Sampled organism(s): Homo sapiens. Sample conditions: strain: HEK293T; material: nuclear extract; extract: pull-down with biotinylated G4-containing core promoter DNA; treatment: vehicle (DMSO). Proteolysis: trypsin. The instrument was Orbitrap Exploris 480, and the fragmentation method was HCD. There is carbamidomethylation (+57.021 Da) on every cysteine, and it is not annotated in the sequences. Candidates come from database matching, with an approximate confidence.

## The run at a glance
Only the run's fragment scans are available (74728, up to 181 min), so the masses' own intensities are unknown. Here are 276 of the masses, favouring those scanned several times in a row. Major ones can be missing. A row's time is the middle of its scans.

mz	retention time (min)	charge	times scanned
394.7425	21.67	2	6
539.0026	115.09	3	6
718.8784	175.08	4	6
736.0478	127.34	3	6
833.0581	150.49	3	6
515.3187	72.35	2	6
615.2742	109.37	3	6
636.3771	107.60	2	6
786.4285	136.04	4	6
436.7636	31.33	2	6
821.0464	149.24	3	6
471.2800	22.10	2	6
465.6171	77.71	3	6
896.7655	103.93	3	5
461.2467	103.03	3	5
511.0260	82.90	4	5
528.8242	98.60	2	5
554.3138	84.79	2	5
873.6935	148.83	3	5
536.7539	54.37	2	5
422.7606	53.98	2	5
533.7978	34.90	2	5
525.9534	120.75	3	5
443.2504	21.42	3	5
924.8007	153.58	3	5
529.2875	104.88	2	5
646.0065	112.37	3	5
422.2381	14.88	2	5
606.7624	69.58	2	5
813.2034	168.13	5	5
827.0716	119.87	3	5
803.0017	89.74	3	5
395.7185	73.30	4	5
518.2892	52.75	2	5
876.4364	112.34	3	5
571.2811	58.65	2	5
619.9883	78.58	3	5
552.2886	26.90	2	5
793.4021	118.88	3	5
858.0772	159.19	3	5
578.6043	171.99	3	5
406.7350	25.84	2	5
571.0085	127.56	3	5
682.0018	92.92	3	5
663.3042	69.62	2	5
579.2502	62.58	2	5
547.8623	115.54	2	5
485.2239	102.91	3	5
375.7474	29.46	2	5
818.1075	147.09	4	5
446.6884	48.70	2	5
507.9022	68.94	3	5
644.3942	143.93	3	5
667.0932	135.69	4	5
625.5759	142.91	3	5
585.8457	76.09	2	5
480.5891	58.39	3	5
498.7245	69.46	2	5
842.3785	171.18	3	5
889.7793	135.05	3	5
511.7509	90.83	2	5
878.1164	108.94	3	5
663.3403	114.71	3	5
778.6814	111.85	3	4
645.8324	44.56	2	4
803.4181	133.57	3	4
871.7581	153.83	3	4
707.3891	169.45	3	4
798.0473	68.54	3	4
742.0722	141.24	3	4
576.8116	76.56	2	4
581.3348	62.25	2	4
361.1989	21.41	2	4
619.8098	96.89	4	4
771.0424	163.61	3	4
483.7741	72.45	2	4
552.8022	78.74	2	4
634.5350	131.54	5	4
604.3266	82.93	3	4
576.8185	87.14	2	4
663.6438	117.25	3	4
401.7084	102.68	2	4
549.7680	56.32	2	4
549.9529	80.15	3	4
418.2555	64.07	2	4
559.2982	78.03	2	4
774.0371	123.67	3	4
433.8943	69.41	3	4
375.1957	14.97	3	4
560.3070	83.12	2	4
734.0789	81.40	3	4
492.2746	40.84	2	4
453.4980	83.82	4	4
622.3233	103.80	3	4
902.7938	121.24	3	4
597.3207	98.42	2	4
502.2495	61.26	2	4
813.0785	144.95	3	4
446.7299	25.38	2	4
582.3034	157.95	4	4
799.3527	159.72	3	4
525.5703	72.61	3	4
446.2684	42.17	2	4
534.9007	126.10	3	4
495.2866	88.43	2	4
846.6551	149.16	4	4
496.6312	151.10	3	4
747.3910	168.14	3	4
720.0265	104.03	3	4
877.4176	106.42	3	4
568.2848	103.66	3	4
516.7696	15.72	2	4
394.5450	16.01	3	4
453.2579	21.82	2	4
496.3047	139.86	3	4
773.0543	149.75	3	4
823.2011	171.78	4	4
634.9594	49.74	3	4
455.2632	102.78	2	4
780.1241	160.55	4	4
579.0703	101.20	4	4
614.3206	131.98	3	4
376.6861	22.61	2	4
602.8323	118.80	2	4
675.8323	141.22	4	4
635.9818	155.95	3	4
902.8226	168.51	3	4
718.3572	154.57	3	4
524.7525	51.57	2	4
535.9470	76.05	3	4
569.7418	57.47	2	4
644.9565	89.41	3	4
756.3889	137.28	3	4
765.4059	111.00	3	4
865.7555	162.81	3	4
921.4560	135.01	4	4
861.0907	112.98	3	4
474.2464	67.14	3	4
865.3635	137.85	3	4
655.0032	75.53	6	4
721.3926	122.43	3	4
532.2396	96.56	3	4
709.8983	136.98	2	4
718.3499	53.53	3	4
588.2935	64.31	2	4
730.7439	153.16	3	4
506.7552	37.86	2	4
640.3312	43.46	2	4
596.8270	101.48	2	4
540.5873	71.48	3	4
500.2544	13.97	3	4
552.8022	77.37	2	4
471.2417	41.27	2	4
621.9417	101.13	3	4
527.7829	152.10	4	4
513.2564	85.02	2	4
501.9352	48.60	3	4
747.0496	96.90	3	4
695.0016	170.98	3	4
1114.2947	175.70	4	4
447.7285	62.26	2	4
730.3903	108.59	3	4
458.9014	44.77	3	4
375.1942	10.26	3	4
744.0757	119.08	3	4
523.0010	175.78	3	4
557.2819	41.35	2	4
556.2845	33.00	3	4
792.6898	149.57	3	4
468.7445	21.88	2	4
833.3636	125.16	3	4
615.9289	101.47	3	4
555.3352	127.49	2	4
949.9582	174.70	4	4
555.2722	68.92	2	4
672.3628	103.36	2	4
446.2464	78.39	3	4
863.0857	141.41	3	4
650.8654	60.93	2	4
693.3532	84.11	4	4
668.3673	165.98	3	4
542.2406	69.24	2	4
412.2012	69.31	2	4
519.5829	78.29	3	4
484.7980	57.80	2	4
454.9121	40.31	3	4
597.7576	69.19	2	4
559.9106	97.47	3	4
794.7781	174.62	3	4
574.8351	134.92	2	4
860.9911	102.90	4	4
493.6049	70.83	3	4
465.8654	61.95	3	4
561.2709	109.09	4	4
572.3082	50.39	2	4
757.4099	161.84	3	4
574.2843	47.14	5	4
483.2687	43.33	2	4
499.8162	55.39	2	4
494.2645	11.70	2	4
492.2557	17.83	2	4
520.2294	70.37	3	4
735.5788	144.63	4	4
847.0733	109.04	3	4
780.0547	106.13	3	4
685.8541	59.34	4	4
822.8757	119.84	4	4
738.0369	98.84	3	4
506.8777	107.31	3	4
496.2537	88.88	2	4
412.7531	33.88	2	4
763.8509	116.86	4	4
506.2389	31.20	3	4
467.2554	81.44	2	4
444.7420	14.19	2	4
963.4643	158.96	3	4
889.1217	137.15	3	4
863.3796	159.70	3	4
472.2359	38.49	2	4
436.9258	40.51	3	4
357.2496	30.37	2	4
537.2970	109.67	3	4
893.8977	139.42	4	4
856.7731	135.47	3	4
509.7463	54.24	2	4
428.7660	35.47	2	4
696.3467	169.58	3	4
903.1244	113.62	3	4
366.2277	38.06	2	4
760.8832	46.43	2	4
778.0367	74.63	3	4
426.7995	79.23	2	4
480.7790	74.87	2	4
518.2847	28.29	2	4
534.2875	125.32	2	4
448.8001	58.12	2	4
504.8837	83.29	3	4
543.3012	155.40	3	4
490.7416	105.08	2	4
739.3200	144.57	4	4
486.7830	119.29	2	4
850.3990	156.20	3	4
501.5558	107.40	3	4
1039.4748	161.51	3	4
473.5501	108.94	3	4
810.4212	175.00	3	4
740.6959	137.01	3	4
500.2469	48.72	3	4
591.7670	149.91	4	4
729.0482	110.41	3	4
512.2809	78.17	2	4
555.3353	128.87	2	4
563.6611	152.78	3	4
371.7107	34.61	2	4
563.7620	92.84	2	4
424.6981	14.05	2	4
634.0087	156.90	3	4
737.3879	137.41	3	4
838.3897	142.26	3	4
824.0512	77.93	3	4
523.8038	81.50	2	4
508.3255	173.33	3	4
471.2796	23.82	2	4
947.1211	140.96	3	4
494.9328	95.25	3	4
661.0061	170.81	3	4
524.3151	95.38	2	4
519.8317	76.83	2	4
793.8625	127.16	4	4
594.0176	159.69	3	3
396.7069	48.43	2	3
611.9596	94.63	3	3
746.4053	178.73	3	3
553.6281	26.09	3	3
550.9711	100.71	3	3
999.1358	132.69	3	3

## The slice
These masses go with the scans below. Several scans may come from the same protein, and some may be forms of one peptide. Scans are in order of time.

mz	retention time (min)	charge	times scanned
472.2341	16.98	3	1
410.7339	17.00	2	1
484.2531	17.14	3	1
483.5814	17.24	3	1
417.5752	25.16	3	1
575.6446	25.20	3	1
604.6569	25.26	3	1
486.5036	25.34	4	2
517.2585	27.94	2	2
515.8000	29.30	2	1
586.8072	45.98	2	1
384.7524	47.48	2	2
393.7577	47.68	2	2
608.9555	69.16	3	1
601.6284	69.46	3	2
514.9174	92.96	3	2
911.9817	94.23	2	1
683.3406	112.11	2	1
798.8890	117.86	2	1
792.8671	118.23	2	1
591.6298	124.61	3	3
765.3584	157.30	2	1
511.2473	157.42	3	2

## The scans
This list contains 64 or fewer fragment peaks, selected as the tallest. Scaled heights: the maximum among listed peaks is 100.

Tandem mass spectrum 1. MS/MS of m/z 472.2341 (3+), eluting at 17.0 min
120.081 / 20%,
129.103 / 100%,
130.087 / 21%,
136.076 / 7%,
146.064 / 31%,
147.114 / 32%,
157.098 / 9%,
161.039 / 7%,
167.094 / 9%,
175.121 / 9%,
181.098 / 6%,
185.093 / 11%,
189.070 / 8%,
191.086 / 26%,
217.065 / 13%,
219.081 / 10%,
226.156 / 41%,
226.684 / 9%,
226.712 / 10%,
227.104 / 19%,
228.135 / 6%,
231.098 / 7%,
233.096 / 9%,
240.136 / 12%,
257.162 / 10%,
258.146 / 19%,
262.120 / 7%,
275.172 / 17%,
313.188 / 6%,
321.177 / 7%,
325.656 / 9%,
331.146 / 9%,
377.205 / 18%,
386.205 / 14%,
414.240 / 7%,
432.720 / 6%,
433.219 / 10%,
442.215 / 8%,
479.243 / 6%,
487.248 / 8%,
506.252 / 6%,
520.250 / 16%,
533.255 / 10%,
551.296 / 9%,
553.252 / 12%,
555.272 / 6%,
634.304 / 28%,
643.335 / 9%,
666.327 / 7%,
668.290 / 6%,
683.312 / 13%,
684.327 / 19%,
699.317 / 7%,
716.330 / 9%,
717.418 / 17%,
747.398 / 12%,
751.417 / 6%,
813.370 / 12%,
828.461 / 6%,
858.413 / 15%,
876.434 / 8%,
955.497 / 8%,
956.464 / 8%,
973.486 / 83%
Peak annotations:
y(1)+	147.11
y(2)+	275.17
y(4)+	533.26
y(5)+	634.30
y(6)+	747.40
y(7)+	876.43
y(8)+	973.49
y(8)++	487.25
y(9)++	551.30
b(2)+	217.07
b(4)+	442.22
b(9)++	506.25
y(1)-H2O+	129.10
y(1)-NH3+	130.09
y(2)-H2O+	257.16
y(2)-NH3+	258.15
y(3)-H2O+	386.21
y(7)-H2O+	858.41
y(8)-NH3+	956.46
b(6)-H2O++	325.66
b(8)-H2O++	432.72
b(8)-NH3++	433.22
a(2)+	189.07
Assignment: M[Oxidation]S[Dehydrated]PKPELTEEQK (confidence 0.90)

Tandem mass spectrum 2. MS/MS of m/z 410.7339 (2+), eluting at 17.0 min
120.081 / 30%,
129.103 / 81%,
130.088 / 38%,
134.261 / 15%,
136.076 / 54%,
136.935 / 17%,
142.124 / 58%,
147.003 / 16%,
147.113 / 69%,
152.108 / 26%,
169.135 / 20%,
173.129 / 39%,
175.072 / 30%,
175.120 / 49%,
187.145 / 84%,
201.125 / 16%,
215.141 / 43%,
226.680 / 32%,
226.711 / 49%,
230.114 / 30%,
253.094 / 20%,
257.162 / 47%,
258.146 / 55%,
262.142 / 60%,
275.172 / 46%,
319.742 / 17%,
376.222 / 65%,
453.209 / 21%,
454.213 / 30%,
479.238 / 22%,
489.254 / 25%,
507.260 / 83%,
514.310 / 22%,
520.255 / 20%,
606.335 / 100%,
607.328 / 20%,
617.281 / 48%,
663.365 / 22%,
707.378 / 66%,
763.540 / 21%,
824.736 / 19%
Peak annotations:
y(1)+	147.11
y(2)+	275.17
y(3)+	376.22
y(4)+	507.26
y(5)+	606.34
y(6)+	707.38
b(2)+	215.14
y(1)-H2O+	129.10
y(1)-NH3+	130.09
y(2)-H2O+	257.16
y(2)-NH3+	258.15
y(4)-H2O+	489.25
a(2)+	187.15
internal TV-CO	173.13
internal TV	201.13
internal TQ	230.11
Assignment: LTVMTQK (confidence 0.99)

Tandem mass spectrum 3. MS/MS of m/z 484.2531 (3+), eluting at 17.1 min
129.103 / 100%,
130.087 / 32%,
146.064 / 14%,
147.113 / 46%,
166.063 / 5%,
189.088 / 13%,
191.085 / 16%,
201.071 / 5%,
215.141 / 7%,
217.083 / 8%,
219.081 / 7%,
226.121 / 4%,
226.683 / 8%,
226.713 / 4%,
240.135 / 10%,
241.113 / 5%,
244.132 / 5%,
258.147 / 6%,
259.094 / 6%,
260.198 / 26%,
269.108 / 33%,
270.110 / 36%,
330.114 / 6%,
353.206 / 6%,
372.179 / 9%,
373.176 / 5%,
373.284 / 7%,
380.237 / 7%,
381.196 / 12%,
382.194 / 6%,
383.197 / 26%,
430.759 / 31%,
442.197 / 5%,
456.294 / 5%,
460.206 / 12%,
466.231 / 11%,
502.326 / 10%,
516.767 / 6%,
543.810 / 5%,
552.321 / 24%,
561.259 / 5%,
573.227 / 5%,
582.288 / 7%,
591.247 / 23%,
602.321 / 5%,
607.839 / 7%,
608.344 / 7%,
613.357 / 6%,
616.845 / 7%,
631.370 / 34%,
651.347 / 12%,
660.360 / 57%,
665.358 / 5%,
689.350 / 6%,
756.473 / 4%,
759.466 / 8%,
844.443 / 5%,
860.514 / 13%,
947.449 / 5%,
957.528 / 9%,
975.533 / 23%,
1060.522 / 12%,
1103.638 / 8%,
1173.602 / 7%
Peak annotations:
y(1)+	147.11
y(2)+	260.20
y(3)+	373.28
y(4)+	502.33
y(5)+	631.37
y(6)+	759.47
y(6)++	380.24
y(7)+	860.51
y(7)++	430.76
y(8)+	975.53
y(9)+	1103.64
y(9)++	552.32
y(10)++	616.85
y(11)++	660.36
b(2)+	219.08
b(5)+	591.25
y(1)-H2O+	129.10
y(1)-NH3+	130.09
y(5)-H2O+	613.36
y(8)-H2O+	957.53
y(9)-NH3++	543.81
y(10)-H2O++	607.84
y(11)-H2O++	651.35
b(2)-H2O+	201.07
b(3)-H2O+	330.11
a(2)+	191.09
internal SE-CO	189.09
internal SE	217.08
internal EK-H2O	240.14
internal KD	244.13
internal EK	258.15
internal EE	259.09
internal EEI	372.18
internal EKD	373.18
internal SEKD	460.21
y(10)-H2O++ M+1	608.34
Assignment: MSEKDTKEEILK (confidence 0.99)

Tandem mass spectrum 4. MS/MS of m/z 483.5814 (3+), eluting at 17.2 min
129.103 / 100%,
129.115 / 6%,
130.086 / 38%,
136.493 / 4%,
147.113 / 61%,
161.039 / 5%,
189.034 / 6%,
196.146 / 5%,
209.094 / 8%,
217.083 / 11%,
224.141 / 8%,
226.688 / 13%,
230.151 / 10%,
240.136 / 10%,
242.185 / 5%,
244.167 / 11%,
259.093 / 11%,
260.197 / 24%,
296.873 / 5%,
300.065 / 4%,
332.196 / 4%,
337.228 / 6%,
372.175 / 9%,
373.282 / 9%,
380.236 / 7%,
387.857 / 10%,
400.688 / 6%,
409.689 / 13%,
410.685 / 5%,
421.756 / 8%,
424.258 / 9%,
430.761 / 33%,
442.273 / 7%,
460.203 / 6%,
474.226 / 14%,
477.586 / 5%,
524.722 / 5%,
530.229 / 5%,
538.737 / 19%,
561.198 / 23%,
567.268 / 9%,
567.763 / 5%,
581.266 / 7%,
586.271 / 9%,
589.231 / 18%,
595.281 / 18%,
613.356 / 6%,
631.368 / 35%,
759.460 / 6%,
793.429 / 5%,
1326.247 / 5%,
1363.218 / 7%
Peak annotations:
y(1)+	147.11
y(2)+	260.20
y(3)+	373.28
y(5)+	631.37
y(6)+	759.46
y(6)++	380.24
y(7)++	430.76
b(5)+	589.23
b(7)++	409.69
b(9)++	538.74
b(10)++	595.28
y(1)-H2O+	129.10
y(1)-NH3+	130.09
y(2)-H2O+	242.19
y(5)-H2O+	613.36
y(7)-H2O++	421.76
b(7)-H2O++	400.69
b(9)-NH3++	530.23
b(10)-H2O++	586.27
parent-H2O+++	477.59
internal DT	217.08
internal TK	230.15
internal EE	259.09
internal EEI	372.18
Assignment: M[Oxidation]S[Dehydrated]EKDTKEEILK (confidence 0.35) or M[Oxidation]SEKD[Dehydrated]TKEEILK (confidence 0.25) or M[Oxidation]SE[Dehydrated]KDTKEEILK (confidence 0.20) or M[Oxidation]SEKDT[Dehydrated]KEEILK (confidence 0.05)

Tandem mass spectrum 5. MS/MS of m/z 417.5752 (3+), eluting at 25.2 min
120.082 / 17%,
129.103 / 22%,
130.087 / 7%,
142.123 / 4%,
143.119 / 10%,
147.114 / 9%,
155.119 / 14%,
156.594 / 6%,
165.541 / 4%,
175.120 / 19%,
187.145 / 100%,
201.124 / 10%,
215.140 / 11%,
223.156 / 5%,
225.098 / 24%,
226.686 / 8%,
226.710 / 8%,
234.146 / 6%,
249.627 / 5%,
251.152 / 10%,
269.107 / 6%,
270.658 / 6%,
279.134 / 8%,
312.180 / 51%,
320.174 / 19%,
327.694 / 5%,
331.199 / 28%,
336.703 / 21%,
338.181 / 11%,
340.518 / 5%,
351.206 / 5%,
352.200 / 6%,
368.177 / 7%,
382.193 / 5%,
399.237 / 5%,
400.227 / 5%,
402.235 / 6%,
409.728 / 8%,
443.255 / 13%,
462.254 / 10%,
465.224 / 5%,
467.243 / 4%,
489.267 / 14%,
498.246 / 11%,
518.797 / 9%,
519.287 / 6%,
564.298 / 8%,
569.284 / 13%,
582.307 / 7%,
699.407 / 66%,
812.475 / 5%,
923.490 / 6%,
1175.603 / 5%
Peak annotations:
y(1)+	147.11
y(2)+	234.15
y(3)+	331.20
y(4)+	402.24
y(5)+	489.27
y(7)+	699.41
y(9)+	923.49
y(9)++	462.25
y(10)++	518.80
b(2)+	215.14
y(1)-H2O+	129.10
y(1)-NH3+	130.09
y(8)-H2O++	409.73
a(2)+	187.15
internal IS	201.12
internal SH	225.10
internal ISH-H2O	320.17
internal ISH	338.18
Assignment: TLISHPISAPSK (confidence 0.99)

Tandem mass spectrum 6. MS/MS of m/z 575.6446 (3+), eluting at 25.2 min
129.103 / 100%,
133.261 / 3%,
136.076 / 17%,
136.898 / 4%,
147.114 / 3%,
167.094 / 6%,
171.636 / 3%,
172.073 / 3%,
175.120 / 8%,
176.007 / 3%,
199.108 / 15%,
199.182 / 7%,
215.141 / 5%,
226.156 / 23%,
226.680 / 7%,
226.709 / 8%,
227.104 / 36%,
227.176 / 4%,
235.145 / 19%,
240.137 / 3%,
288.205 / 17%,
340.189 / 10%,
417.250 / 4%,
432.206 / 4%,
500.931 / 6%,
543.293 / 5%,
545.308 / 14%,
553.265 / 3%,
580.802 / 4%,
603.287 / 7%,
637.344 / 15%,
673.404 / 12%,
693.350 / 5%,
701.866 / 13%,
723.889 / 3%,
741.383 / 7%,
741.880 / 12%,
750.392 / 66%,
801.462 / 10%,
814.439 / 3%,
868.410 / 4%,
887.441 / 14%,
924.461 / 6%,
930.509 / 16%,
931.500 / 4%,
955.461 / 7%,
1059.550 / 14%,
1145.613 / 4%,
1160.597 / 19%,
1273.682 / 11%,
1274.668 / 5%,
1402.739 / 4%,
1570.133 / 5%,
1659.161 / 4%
Peak annotations:
y(1)+	175.12
y(2)+	288.21
y(3)+	417.25
y(4)+	545.31
y(5)+	673.40
y(6)+	801.46
y(7)+	930.51
y(8)+	1059.55
y(9)+	1160.60
y(9)++	580.80
y(10)+	1273.68
y(10)++	637.34
y(11)++	701.87
y(12)++	750.39
y(13)++	814.44
y(13)+++	543.29
b(2)+	226.16
y(11)-NH3++	693.35
y(12)-H2O++	741.38
y(12)-NH3++	741.88
internal PE-CO	199.11
internal LT	215.14
internal PE	227.10
internal PEL	340.19
Assignment: PKPELTEEQKQEIR (confidence 0.99)

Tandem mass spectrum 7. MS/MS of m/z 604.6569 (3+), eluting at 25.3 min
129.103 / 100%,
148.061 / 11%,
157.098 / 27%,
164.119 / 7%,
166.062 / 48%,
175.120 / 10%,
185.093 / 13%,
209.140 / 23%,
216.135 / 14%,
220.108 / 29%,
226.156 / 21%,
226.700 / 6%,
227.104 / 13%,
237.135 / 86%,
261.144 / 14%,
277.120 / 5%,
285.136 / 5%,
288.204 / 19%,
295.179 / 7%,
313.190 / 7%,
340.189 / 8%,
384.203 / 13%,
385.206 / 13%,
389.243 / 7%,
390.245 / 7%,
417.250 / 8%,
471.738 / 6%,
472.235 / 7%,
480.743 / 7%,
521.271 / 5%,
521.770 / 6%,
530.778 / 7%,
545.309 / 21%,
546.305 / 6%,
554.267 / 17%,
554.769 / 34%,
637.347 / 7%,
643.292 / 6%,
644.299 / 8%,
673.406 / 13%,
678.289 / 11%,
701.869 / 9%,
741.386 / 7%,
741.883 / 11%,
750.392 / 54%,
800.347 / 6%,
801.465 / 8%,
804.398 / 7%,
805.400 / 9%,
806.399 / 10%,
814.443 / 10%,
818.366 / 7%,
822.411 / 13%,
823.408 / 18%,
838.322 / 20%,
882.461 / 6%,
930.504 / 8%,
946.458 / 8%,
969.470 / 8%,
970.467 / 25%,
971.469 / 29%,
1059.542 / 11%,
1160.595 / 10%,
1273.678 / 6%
Against scan 6, this peptide measures about 87.04 Da heavier. The peaks in common include that scan's y(7)+, y(8)+, y(9)+, y(10)+, y(10)++, y(11)++, y(12)++ and y(13)++. Moved by the same mass: that scan's b(2)+ to 313.19 (b(3)+ here).
Peak annotations:
y(1)+	175.12
y(2)+	288.20
y(3)+	417.25
y(4)+	545.31
y(5)+	673.41
y(6)+	801.47
y(7)+	930.50
y(8)+	1059.54
y(9)+	1160.60
y(10)+	1273.68
y(10)++	637.35
y(11)++	701.87
y(12)++	750.39
y(13)++	814.44
b(2)+	185.09
b(3)+	313.19
b(3)++	157.10
b(8)+	882.46
y(8)-NH3++	521.77
y(12)-H2O++	741.39
y(12)-NH3++	741.88
b(3)-H2O+	295.18
b(5)-H2O+	521.27
b(5)-H2O++	261.14
internal PEL	340.19
Assignment: SPKPELTEEQKQEIR (confidence 0.99)

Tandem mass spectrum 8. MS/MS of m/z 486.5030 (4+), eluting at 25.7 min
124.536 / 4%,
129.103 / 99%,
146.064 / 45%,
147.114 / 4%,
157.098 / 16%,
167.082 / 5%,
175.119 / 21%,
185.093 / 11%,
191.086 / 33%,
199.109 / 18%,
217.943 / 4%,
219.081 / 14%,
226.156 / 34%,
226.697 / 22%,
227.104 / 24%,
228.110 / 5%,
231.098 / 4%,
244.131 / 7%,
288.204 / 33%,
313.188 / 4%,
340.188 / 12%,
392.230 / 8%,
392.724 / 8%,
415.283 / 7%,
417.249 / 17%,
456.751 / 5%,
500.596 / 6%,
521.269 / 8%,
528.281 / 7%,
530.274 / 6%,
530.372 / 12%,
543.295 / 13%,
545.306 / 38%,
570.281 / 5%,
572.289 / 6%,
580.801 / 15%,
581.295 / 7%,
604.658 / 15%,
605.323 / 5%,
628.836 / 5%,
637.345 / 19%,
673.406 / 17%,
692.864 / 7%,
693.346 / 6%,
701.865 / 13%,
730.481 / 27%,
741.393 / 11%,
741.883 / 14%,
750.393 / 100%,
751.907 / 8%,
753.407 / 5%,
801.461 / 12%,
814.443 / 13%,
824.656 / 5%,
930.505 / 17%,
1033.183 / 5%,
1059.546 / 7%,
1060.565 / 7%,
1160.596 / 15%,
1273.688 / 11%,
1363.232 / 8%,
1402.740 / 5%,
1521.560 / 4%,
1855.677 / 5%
Against scan 7, the neutral mass is about 131.03 Da heavier. Shared peaks include that scan's y(7)+, y(8)+, y(9)+, y(10)+, y(10)++, y(11)++, y(12)++ and y(13)++.
Peak annotations:
y(1)+	175.12
y(2)+	288.20
y(3)+	417.25
y(4)+	545.31
y(5)+	673.41
y(6)+	801.46
y(7)+	930.51
y(8)+	1059.55
y(8)++	530.27
y(9)+	1160.60
y(9)++	580.80
y(10)+	1273.69
y(10)++	637.35
y(11)++	701.87
y(12)++	750.39
y(12)+++	500.60
y(13)++	814.44
y(13)+++	543.30
y(15)+++	604.66
b(2)+	219.08
y(4)-NH3+	528.28
y(6)-H2O++	392.23
y(6)-NH3++	392.72
y(7)-H2O++	456.75
y(8)-H2O++	521.27
y(9)-NH3++	572.29
y(10)-NH3++	628.84
y(11)-H2O++	692.86
y(11)-NH3++	693.35
y(12)-H2O++	741.39
y(12)-NH3++	741.88
a(2)+	191.09
internal SP-CO	157.10
internal SP-H2O	167.08
internal SP	185.09
internal PE-CO	199.11
internal PK	226.16
internal PE	227.10
internal TE	231.10
internal SPK	313.19
internal PEL	340.19
internal PELTE	570.28
Assignment: MSPKPELTEEQKQEIR (confidence 0.99)

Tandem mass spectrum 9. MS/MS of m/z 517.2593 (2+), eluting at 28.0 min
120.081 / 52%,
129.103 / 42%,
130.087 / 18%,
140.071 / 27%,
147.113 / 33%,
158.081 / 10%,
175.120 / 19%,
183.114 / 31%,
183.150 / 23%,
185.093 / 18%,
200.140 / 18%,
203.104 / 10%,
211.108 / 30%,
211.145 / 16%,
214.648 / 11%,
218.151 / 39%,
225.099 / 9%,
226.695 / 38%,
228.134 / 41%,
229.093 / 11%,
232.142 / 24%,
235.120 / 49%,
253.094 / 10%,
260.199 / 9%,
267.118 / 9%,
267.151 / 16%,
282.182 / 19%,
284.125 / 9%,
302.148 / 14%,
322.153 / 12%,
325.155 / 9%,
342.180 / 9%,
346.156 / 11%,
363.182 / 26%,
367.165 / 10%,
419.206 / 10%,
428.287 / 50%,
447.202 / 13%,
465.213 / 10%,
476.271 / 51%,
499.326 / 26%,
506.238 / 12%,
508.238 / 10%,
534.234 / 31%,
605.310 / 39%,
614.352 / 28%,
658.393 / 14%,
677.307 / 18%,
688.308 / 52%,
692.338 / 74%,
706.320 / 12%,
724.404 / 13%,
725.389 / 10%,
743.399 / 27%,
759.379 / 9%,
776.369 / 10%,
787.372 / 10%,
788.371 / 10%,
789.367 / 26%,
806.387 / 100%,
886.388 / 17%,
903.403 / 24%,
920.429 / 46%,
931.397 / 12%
Peak annotations:
y(1)+	175.12
y(2)+	232.14
y(3)+	363.18
y(4)+	476.27
y(5)+	605.31
y(6)+	692.34
y(7)+	806.39
y(8)+	920.43
b(2)+	228.13
b(3)+	342.18
y(3)-NH3+	346.16
y(7)-H2O+	788.37
y(7)-NH3+	789.37
y(8)-NH3+	903.40
b(2)-NH3+	211.11
b(3)-NH3+	325.16
a(2)+	200.14
Assignment: LNNSELMGR (confidence 0.99)
Further peaks fit a co-eluting peptide: ETPHSPGVEDAPIAK, charge 3, m/z 516.60; its peaks: y(1)+ 147.11, y(2)+ 218.15, y(4)+ 428.29, b(4)+ 465.21, y(5)+ 499.33, y(6)+ 614.35, b(7)+ 706.32, y(7)+ 743.40

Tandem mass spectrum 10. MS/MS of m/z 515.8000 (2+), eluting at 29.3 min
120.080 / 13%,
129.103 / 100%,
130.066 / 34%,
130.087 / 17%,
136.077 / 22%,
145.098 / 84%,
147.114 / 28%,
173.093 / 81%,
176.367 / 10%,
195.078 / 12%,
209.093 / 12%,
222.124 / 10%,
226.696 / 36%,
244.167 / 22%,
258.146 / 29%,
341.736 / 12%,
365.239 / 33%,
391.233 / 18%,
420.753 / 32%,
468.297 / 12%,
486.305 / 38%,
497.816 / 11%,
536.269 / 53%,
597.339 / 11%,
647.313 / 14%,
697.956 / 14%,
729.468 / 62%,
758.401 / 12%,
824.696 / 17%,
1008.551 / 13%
Peak annotations:
y(1)+	147.11
y(2)+	244.17
y(3)+	391.23
y(6)+	729.47
y(6)++	365.24
b(2)+	173.09
y(1)-H2O+	129.10
y(1)-NH3+	130.09
y(7)-H2O++	420.75
a(2)+	145.10
F immonium	120.08
Assignment: TAEPLKFPK (confidence 0.99)

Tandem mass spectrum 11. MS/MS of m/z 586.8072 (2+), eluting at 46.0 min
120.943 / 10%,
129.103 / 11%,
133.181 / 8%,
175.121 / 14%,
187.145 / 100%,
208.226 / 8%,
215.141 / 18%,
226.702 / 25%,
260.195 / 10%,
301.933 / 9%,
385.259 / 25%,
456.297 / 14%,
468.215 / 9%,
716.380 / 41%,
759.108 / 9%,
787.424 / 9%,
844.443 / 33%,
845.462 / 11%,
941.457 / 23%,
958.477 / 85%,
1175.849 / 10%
Peak annotations:
y(1)+	175.12
y(3)+	385.26
y(4)+	456.30
y(6)+	716.38
y(7)+	787.42
y(8)+	844.44
y(9)+	958.48
b(2)+	215.14
y(9)-NH3+	941.46
a(2)+	187.15
Assignment: TLNGAEMAPIR (confidence 0.99)

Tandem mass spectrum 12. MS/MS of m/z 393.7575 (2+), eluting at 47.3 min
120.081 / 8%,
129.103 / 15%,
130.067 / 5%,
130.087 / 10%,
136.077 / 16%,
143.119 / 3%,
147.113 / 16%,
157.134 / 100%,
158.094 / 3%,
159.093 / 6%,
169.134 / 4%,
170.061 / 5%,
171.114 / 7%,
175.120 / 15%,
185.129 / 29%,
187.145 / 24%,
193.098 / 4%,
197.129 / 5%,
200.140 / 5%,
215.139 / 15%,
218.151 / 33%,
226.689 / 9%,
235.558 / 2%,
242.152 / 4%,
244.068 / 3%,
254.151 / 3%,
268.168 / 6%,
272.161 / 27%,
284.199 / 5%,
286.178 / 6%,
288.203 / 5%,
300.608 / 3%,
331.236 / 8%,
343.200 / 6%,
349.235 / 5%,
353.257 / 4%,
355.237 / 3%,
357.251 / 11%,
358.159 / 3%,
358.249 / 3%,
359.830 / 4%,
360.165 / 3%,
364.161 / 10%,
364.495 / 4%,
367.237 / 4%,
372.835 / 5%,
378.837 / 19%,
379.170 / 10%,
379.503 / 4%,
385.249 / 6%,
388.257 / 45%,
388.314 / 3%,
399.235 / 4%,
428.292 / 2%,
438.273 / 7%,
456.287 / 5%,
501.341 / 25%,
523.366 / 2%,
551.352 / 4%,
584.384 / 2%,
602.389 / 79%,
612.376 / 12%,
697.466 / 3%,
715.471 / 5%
Peak annotations:
y(1)+	147.11
y(2)+	218.15
y(3)+	331.24
y(4)+	388.26
y(5)+	501.34
y(6)+	602.39
y(7)+	715.47
b(2)+	185.13
b(3)+	286.18
b(5)+	456.29
y(1)-H2O+	129.10
y(1)-NH3+	130.09
y(2)-H2O+	200.14
y(6)-H2O+	584.38
y(7)-H2O+	697.47
y(7)-H2O++	349.24
b(3)-H2O+	268.17
b(5)-H2O+	438.27
b(6)-H2O+	551.35
a(2)+	157.13
a(5)+	428.29
parent-NH3++	385.25
internal LG-CO	143.12
internal LG	171.11
internal LT-CO	187.15
internal LT-H2O	197.13
internal LT	215.14
internal GLA	242.15
internal TLG-H2O	254.15
internal TLG	272.16
internal LGL	284.20
internal LGLA	355.24
Assignment: ALTLGLAK (confidence 0.99)

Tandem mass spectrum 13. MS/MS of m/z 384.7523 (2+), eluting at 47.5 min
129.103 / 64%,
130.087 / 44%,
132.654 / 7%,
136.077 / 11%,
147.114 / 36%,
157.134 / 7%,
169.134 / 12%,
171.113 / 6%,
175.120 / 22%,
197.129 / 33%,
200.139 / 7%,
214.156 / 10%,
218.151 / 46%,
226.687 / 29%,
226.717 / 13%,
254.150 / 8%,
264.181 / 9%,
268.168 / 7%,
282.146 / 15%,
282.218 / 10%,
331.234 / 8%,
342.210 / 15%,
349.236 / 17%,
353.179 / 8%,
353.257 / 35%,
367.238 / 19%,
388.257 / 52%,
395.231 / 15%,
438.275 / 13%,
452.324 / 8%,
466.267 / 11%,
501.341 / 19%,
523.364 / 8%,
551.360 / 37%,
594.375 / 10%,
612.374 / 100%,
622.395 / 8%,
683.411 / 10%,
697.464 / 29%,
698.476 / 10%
Against scan 12, this peptide measures about 18.01 Da lighter. The peaks in common include that scan's y(1)+, y(2)+, y(3)+, y(4)+ and y(5)+. Moved by the same mass: scan 12's b(3)+ to 268.17, b(5)+ to 438.28, y(7)+ to 697.46.
Peak annotations:
y(1)+	147.11
y(2)+	218.15
y(3)+	331.23
y(4)+	388.26
y(5)+	501.34
y(7)+	697.46
y(7)++	349.24
b(3)+	268.17
b(5)+	438.28
b(6)+	551.36
b(7)+	622.40
y(1)-H2O+	129.10
y(1)-NH3+	130.09
y(2)-H2O+	200.14
a(2)+	157.13
a(6)+	523.36
internal T[Dehydrated]LG	254.15
internal LT[Dehydrated]LG	367.24
Assignment: ALT[Dehydrated]LGLAK (confidence 0.90)

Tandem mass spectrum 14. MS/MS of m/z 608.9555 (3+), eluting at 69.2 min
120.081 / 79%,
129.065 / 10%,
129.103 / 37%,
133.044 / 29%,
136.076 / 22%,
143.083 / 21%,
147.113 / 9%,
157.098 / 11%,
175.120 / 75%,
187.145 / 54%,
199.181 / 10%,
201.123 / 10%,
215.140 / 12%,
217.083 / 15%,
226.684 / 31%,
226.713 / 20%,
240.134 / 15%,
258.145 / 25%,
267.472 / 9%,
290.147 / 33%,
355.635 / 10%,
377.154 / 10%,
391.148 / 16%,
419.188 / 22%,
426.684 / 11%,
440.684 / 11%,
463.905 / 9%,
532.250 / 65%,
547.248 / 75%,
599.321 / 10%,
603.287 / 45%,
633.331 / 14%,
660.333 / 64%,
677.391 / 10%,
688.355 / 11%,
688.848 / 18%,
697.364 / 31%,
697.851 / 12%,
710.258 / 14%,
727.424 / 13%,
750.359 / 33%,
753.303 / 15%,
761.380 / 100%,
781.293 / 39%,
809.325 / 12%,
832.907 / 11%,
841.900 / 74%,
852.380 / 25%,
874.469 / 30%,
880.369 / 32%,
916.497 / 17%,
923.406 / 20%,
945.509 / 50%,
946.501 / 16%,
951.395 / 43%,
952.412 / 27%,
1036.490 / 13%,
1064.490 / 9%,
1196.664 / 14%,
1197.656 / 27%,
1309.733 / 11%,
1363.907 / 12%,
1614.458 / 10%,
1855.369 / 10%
Peak annotations: no assignments
Assignment: unassigned

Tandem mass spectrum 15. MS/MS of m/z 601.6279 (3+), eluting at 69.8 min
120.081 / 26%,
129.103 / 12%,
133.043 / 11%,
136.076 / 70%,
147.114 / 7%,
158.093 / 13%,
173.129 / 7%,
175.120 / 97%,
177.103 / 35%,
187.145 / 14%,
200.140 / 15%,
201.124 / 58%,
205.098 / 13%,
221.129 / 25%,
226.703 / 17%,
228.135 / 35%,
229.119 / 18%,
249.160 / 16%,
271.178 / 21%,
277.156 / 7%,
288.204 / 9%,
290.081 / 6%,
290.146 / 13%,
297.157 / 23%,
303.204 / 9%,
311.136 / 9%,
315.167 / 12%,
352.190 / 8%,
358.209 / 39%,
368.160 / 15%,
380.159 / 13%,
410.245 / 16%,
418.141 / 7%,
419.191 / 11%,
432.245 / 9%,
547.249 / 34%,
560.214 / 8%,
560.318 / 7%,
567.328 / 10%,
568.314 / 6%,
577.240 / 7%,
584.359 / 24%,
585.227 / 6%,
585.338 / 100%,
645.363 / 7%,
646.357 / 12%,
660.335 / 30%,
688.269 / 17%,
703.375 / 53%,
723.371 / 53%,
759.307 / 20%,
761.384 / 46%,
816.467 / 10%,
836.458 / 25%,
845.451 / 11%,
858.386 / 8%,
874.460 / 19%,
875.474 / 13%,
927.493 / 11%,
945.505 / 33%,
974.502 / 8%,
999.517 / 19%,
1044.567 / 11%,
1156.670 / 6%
Peak annotations:
y(1)+	175.12
y(2)+	290.15
y(3)+	419.19
y(4)+	547.25
y(5)+	660.34
y(6)+	761.38
y(7)+	874.46
y(8)+	945.51
y(9)+	1044.57
b(5)+	560.21
b(6)+	688.27
b(7)+	759.31
b(8)+	858.39
y(1)-NH3+	158.09
y(8)-H2O+	927.49
internal CEQ	418.14
C(cam) immonium	133.04
Assignment: AACEQQAVALTLQEDR (confidence 0.99)

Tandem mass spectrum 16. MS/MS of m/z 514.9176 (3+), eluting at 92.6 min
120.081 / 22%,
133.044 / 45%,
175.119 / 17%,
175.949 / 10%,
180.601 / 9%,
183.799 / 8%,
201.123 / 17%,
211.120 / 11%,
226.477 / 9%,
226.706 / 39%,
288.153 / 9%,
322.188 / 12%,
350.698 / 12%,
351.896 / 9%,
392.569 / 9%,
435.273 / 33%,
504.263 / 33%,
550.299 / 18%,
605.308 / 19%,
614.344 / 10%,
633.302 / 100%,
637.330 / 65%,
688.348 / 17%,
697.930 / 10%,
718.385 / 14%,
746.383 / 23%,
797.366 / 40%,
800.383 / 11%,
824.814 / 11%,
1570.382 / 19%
Peak annotations:
y(1)+	175.12
y(2)+	322.19
y(3)+	435.27
y(4)+	550.30
y(5)+	637.33
y(6)+	797.37
b(4)+	504.26
b(5)+	633.30
b(6)+	746.38
b(2)-NH3+	211.12
a(5)+	605.31
a(6)+	718.39
F immonium	120.08
C(cam) immonium	133.04
Assignment: ARFEELCSDLFR (confidence 0.99)

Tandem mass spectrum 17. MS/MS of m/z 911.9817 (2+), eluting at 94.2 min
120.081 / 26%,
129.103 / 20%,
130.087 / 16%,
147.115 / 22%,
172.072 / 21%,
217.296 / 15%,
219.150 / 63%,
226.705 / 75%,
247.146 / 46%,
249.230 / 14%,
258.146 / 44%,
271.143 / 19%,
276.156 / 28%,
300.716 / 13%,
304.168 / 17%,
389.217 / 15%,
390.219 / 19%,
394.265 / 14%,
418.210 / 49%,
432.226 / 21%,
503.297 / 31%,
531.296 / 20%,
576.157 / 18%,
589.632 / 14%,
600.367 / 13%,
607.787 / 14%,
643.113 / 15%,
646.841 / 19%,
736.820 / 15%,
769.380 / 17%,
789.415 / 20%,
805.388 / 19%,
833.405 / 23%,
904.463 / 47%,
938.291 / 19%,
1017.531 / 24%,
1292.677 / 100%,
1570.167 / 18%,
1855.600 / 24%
Peak annotations:
y(1)+	147.12
y(2)+	276.16
y(7)+	805.39
y(8)+	904.46
y(11)+	1292.68
y(11)++	646.84
b(2)+	247.15
b(3)+	304.17
b(4)+	418.21
b(5)+	531.30
y(1)-H2O+	129.10
y(1)-NH3+	130.09
y(2)-H2O+	258.15
a(2)+	219.15
a(5)+	503.30
internal GN	172.07
internal VGN	271.14
internal PYK	389.22
F immonium	120.08
Assignment: FVGNLPYKVEESAIEK (confidence 0.99)

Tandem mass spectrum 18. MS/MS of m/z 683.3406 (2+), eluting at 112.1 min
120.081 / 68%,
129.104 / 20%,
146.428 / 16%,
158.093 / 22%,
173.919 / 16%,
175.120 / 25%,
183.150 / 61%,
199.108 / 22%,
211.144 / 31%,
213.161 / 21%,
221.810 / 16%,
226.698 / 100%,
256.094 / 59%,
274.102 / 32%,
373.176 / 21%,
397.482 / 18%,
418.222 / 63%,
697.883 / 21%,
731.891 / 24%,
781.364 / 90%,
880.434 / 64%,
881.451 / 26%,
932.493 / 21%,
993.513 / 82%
Peak annotations:
y(1)+	175.12
y(3)+	418.22
y(6)+	781.36
y(7)+	880.43
y(8)+	993.51
b(3)+	274.10
b(4)+	373.18
y(1)-NH3+	158.09
b(3)-H2O+	256.09
internal VL	213.16
F immonium	120.08
Assignment: GSEVLVTFDGWR (confidence 0.99)

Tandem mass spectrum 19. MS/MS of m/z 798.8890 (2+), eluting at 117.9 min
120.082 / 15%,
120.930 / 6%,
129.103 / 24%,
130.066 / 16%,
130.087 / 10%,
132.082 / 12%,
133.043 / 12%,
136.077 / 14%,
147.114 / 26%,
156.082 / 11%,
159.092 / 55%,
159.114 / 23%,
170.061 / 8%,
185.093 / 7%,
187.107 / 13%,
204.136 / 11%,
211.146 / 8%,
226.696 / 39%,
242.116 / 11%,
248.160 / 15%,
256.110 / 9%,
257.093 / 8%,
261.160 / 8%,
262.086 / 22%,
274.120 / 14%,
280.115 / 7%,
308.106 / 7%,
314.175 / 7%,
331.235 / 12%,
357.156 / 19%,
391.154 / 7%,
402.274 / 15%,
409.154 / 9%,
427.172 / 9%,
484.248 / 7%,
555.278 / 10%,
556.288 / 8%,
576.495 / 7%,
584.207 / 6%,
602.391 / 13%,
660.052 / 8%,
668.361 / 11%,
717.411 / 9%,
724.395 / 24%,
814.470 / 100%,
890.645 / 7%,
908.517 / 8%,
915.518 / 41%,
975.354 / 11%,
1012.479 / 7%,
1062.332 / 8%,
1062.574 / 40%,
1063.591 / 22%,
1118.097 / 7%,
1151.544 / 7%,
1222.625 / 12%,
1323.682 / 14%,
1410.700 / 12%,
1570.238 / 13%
Peak annotations:
y(1)+	147.11
y(3)+	331.24
y(4)+	402.27
y(6)+	602.39
y(7)+	717.41
y(8)+	814.47
y(9)+	915.52
y(11)+	1222.63
y(12)+	1323.68
y(13)+	1410.70
b(2)+	274.12
y(1)-H2O+	129.10
y(1)-NH3+	130.09
b(2)-H2O+	256.11
b(3)-H2O+	357.16
internal TC	262.09
internal CF	308.11
internal TCF	409.15
internal PDSLAA	555.28
F immonium	120.08
C(cam) immonium	133.04
W immonium	159.09
Assignment: WSTCFTPDSLAALK (confidence 0.99)

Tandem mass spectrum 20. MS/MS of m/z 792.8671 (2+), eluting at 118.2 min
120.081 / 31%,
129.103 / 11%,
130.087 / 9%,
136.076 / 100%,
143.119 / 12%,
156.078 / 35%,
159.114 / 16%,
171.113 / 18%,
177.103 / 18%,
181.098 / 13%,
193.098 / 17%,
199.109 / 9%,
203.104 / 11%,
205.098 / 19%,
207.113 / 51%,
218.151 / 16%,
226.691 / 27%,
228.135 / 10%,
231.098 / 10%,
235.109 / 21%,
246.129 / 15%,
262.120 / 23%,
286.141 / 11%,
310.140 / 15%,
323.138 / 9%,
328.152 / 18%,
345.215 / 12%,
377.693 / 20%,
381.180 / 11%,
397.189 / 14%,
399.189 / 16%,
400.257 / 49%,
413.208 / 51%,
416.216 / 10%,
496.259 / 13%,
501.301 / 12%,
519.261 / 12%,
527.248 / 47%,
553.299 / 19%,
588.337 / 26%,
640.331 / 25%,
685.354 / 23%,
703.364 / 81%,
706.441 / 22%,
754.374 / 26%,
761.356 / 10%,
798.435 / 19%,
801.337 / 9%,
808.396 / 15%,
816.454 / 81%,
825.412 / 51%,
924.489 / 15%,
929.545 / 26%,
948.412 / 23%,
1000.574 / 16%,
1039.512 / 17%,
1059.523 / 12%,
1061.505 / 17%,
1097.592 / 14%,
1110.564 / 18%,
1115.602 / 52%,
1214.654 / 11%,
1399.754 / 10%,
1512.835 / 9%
Peak annotations:
y(1)+	156.08
y(7)+	801.34
y(8)+	948.41
y(9)+	1061.51
b(2)+	205.10
b(3)+	262.12
a(2)+	177.10
F immonium	120.08
Y immonium	136.08
Assignment: GFGYVLFENTDSVH (confidence 0.65) or something unlisted (confidence 0.35)

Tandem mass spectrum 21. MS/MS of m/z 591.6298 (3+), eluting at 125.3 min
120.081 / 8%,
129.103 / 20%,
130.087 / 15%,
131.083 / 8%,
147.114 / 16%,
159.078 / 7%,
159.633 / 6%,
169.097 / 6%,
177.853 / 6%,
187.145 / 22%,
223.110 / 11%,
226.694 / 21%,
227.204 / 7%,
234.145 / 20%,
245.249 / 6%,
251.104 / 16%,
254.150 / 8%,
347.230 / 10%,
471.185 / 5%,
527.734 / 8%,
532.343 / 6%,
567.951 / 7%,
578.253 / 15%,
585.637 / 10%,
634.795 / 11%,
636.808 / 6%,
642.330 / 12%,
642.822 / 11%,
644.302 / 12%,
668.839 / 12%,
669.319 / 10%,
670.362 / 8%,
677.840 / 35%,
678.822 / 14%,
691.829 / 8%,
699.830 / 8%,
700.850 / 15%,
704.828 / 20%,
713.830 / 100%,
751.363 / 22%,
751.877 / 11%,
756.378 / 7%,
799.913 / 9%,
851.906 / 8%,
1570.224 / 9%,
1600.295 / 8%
Peak annotations:
y(1)+	147.11
y(2)+	234.15
y(3)+	347.23
y(13)++	644.30
y(14)++	700.85
y(15)++	751.36
y(17)+++	567.95
b(2)+	159.08
y(1)-H2O+	129.10
y(1)-NH3+	130.09
y(14)-H2O++	691.83
b(3)-H2O+	254.15
a(2)+	131.08
parent-H2O+++	585.64
F immonium	120.08
Assignment: ASLTLSGGPSALAFDLSK + a calcium ion in place of two protons (+37.947 Da) (site open) (confidence 0.40) or something unlisted (confidence 0.60)

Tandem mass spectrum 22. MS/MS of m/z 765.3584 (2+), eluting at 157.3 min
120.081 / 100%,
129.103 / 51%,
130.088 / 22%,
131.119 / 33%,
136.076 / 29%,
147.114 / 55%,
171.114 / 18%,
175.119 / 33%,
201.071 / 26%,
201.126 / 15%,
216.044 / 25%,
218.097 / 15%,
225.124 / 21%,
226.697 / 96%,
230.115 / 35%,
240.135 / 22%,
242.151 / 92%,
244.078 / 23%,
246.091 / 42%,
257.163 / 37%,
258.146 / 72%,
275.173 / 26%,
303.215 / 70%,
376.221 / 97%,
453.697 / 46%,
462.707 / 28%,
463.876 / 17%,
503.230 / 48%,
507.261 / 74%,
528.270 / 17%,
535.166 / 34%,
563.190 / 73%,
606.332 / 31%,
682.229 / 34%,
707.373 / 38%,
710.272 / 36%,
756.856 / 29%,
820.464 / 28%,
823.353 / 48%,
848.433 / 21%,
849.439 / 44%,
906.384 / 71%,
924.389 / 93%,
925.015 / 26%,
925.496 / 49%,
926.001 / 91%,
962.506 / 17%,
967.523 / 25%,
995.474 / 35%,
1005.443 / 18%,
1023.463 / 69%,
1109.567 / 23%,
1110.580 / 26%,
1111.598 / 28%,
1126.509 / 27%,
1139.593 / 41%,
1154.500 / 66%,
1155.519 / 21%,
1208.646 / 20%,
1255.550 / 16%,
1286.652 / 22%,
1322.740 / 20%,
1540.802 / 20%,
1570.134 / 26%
Peak annotations: no assignments
Assignment: unknown

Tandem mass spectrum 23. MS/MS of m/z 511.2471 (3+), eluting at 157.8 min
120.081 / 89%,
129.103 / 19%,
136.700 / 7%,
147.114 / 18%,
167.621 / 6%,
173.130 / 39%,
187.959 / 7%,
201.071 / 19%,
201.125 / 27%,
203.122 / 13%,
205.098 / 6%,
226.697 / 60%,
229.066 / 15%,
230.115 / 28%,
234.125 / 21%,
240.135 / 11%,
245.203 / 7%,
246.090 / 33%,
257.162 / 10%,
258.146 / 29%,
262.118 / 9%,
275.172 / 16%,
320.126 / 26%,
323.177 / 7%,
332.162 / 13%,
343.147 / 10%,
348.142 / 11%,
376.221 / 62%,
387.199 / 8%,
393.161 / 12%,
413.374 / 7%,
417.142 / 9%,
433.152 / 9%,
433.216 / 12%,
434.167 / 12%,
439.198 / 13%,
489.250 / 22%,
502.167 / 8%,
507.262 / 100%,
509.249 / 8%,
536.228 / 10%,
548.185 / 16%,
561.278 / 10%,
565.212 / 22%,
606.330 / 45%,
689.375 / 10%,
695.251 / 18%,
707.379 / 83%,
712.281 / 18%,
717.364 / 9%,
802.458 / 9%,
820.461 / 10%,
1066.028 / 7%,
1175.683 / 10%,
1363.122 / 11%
Relative to scan 2, the neutral mass is about 711.27 Da heavier. Shared peaks include scan 2's y(1)+, y(2)+, y(3)+, y(4)+, y(5)+ and y(6)+.
Peak annotations:
y(1)+	147.11
y(2)+	275.17
y(3)+	376.22
y(4)+	507.26
y(5)+	606.33
y(6)+	707.38
y(7)+	820.46
b(2)+	246.09
b(3)+	393.16
b(5)+	565.21
b(6)+	712.28
y(1)-H2O+	129.10
y(2)-H2O+	257.16
y(2)-NH3+	258.15
y(4)-H2O+	489.25
y(6)-H2O+	689.38
y(7)-H2O+	802.46
b(2)-NH3+	229.07
b(4)-NH3+	433.15
b(5)-NH3+	548.19
b(6)-NH3+	695.25
internal TV-CO	173.13
internal TV	201.13
internal FG	205.10
internal TQ	230.12
internal NF-CO	234.13
internal NF	262.12
internal FGD	320.13
internal TVM	332.16
internal TVMT	433.22
internal NFGD	434.17
F immonium	120.08
Assignment: MNFGDFLTVMTQK (confidence 0.99)

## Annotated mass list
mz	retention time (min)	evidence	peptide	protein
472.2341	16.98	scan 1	M[Oxidation]S[Dehydrated]PKPELTEEQK	CETN2
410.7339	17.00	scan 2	LTVMTQK	CETN2
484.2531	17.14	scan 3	MSEKDTKEEILK	CETN2 (or a close relative)
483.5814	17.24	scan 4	M[Oxidation]S[Dehydrated]EKDTKEEILK (site uncertain)	CETN2 (or a close relative)
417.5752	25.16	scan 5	TLISHPISAPSK	SCMH1
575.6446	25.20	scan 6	PKPELTEEQKQEIR	CETN2
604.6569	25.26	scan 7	SPKPELTEEQKQEIR	CETN2
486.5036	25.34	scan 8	MSPKPELTEEQKQEIR	CETN2
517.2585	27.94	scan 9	LNNSELMGR	RBM34
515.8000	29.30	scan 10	TAEPLKFPK	SCMH1
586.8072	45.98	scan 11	TLNGAEMAPIR	SCMH1
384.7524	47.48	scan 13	ALT[Dehydrated]LGLAK	PAXX
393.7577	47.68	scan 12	ALTLGLAK	PAXX
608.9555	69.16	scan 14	unassigned	-
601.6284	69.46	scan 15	AACEQQAVALTLQEDR	PAXX
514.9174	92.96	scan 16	ARFEELCSDLFR	HSPA1A (or a close relative)
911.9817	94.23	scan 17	FVGNLPYKVEESAIEK	RBM34
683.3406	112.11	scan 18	GSEVLVTFDGWR	SCMH1
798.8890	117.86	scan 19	WSTCFTPDSLAALK	PAXX
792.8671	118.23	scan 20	GFGYVLFENTDSVH (uncertain)	RBM34, if the peptide is right
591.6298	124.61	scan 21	ASLTLSGGPSALAFDLSK, carrying a calcium ion in place of two protons (+37.947 Da) at an undetermined site (only a guess)	PAXX, if the peptide is right
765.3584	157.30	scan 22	unassigned	-
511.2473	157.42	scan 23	MNFGDFLTVMTQK	CETN2

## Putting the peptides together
- Scans 1, 2, 3, 4, 6, 7, 8 and 23: 7 peptides of Centrin-2 (CETN2, P41208). These scans cover residues 19-34 and 84-108 of its 172 residues. 1 of the peptides could also come from a close relative.
- Scans 5, 10, 11 and 18: 4 peptides of Polycomb protein SCMH1 (SCMH1, Q96GD3). These scans cover residues 143-153, 194-205 and 287-307 of its 660 residues.
- Scans 9 and 17: 2 peptides of RNA-binding protein 34 (RBM34, P42696). These scans cover residues 290-305 and 347-355 of its 430 residues. Scan 20 may belong here too.
- Scans 12, 13, 15 and 19: 3 peptides of Protein PAXX (PAXX, Q9BUH6). These scans cover residues 48-61, 78-93 and 123-130 of its 204 residues. Scan 21 may belong here too.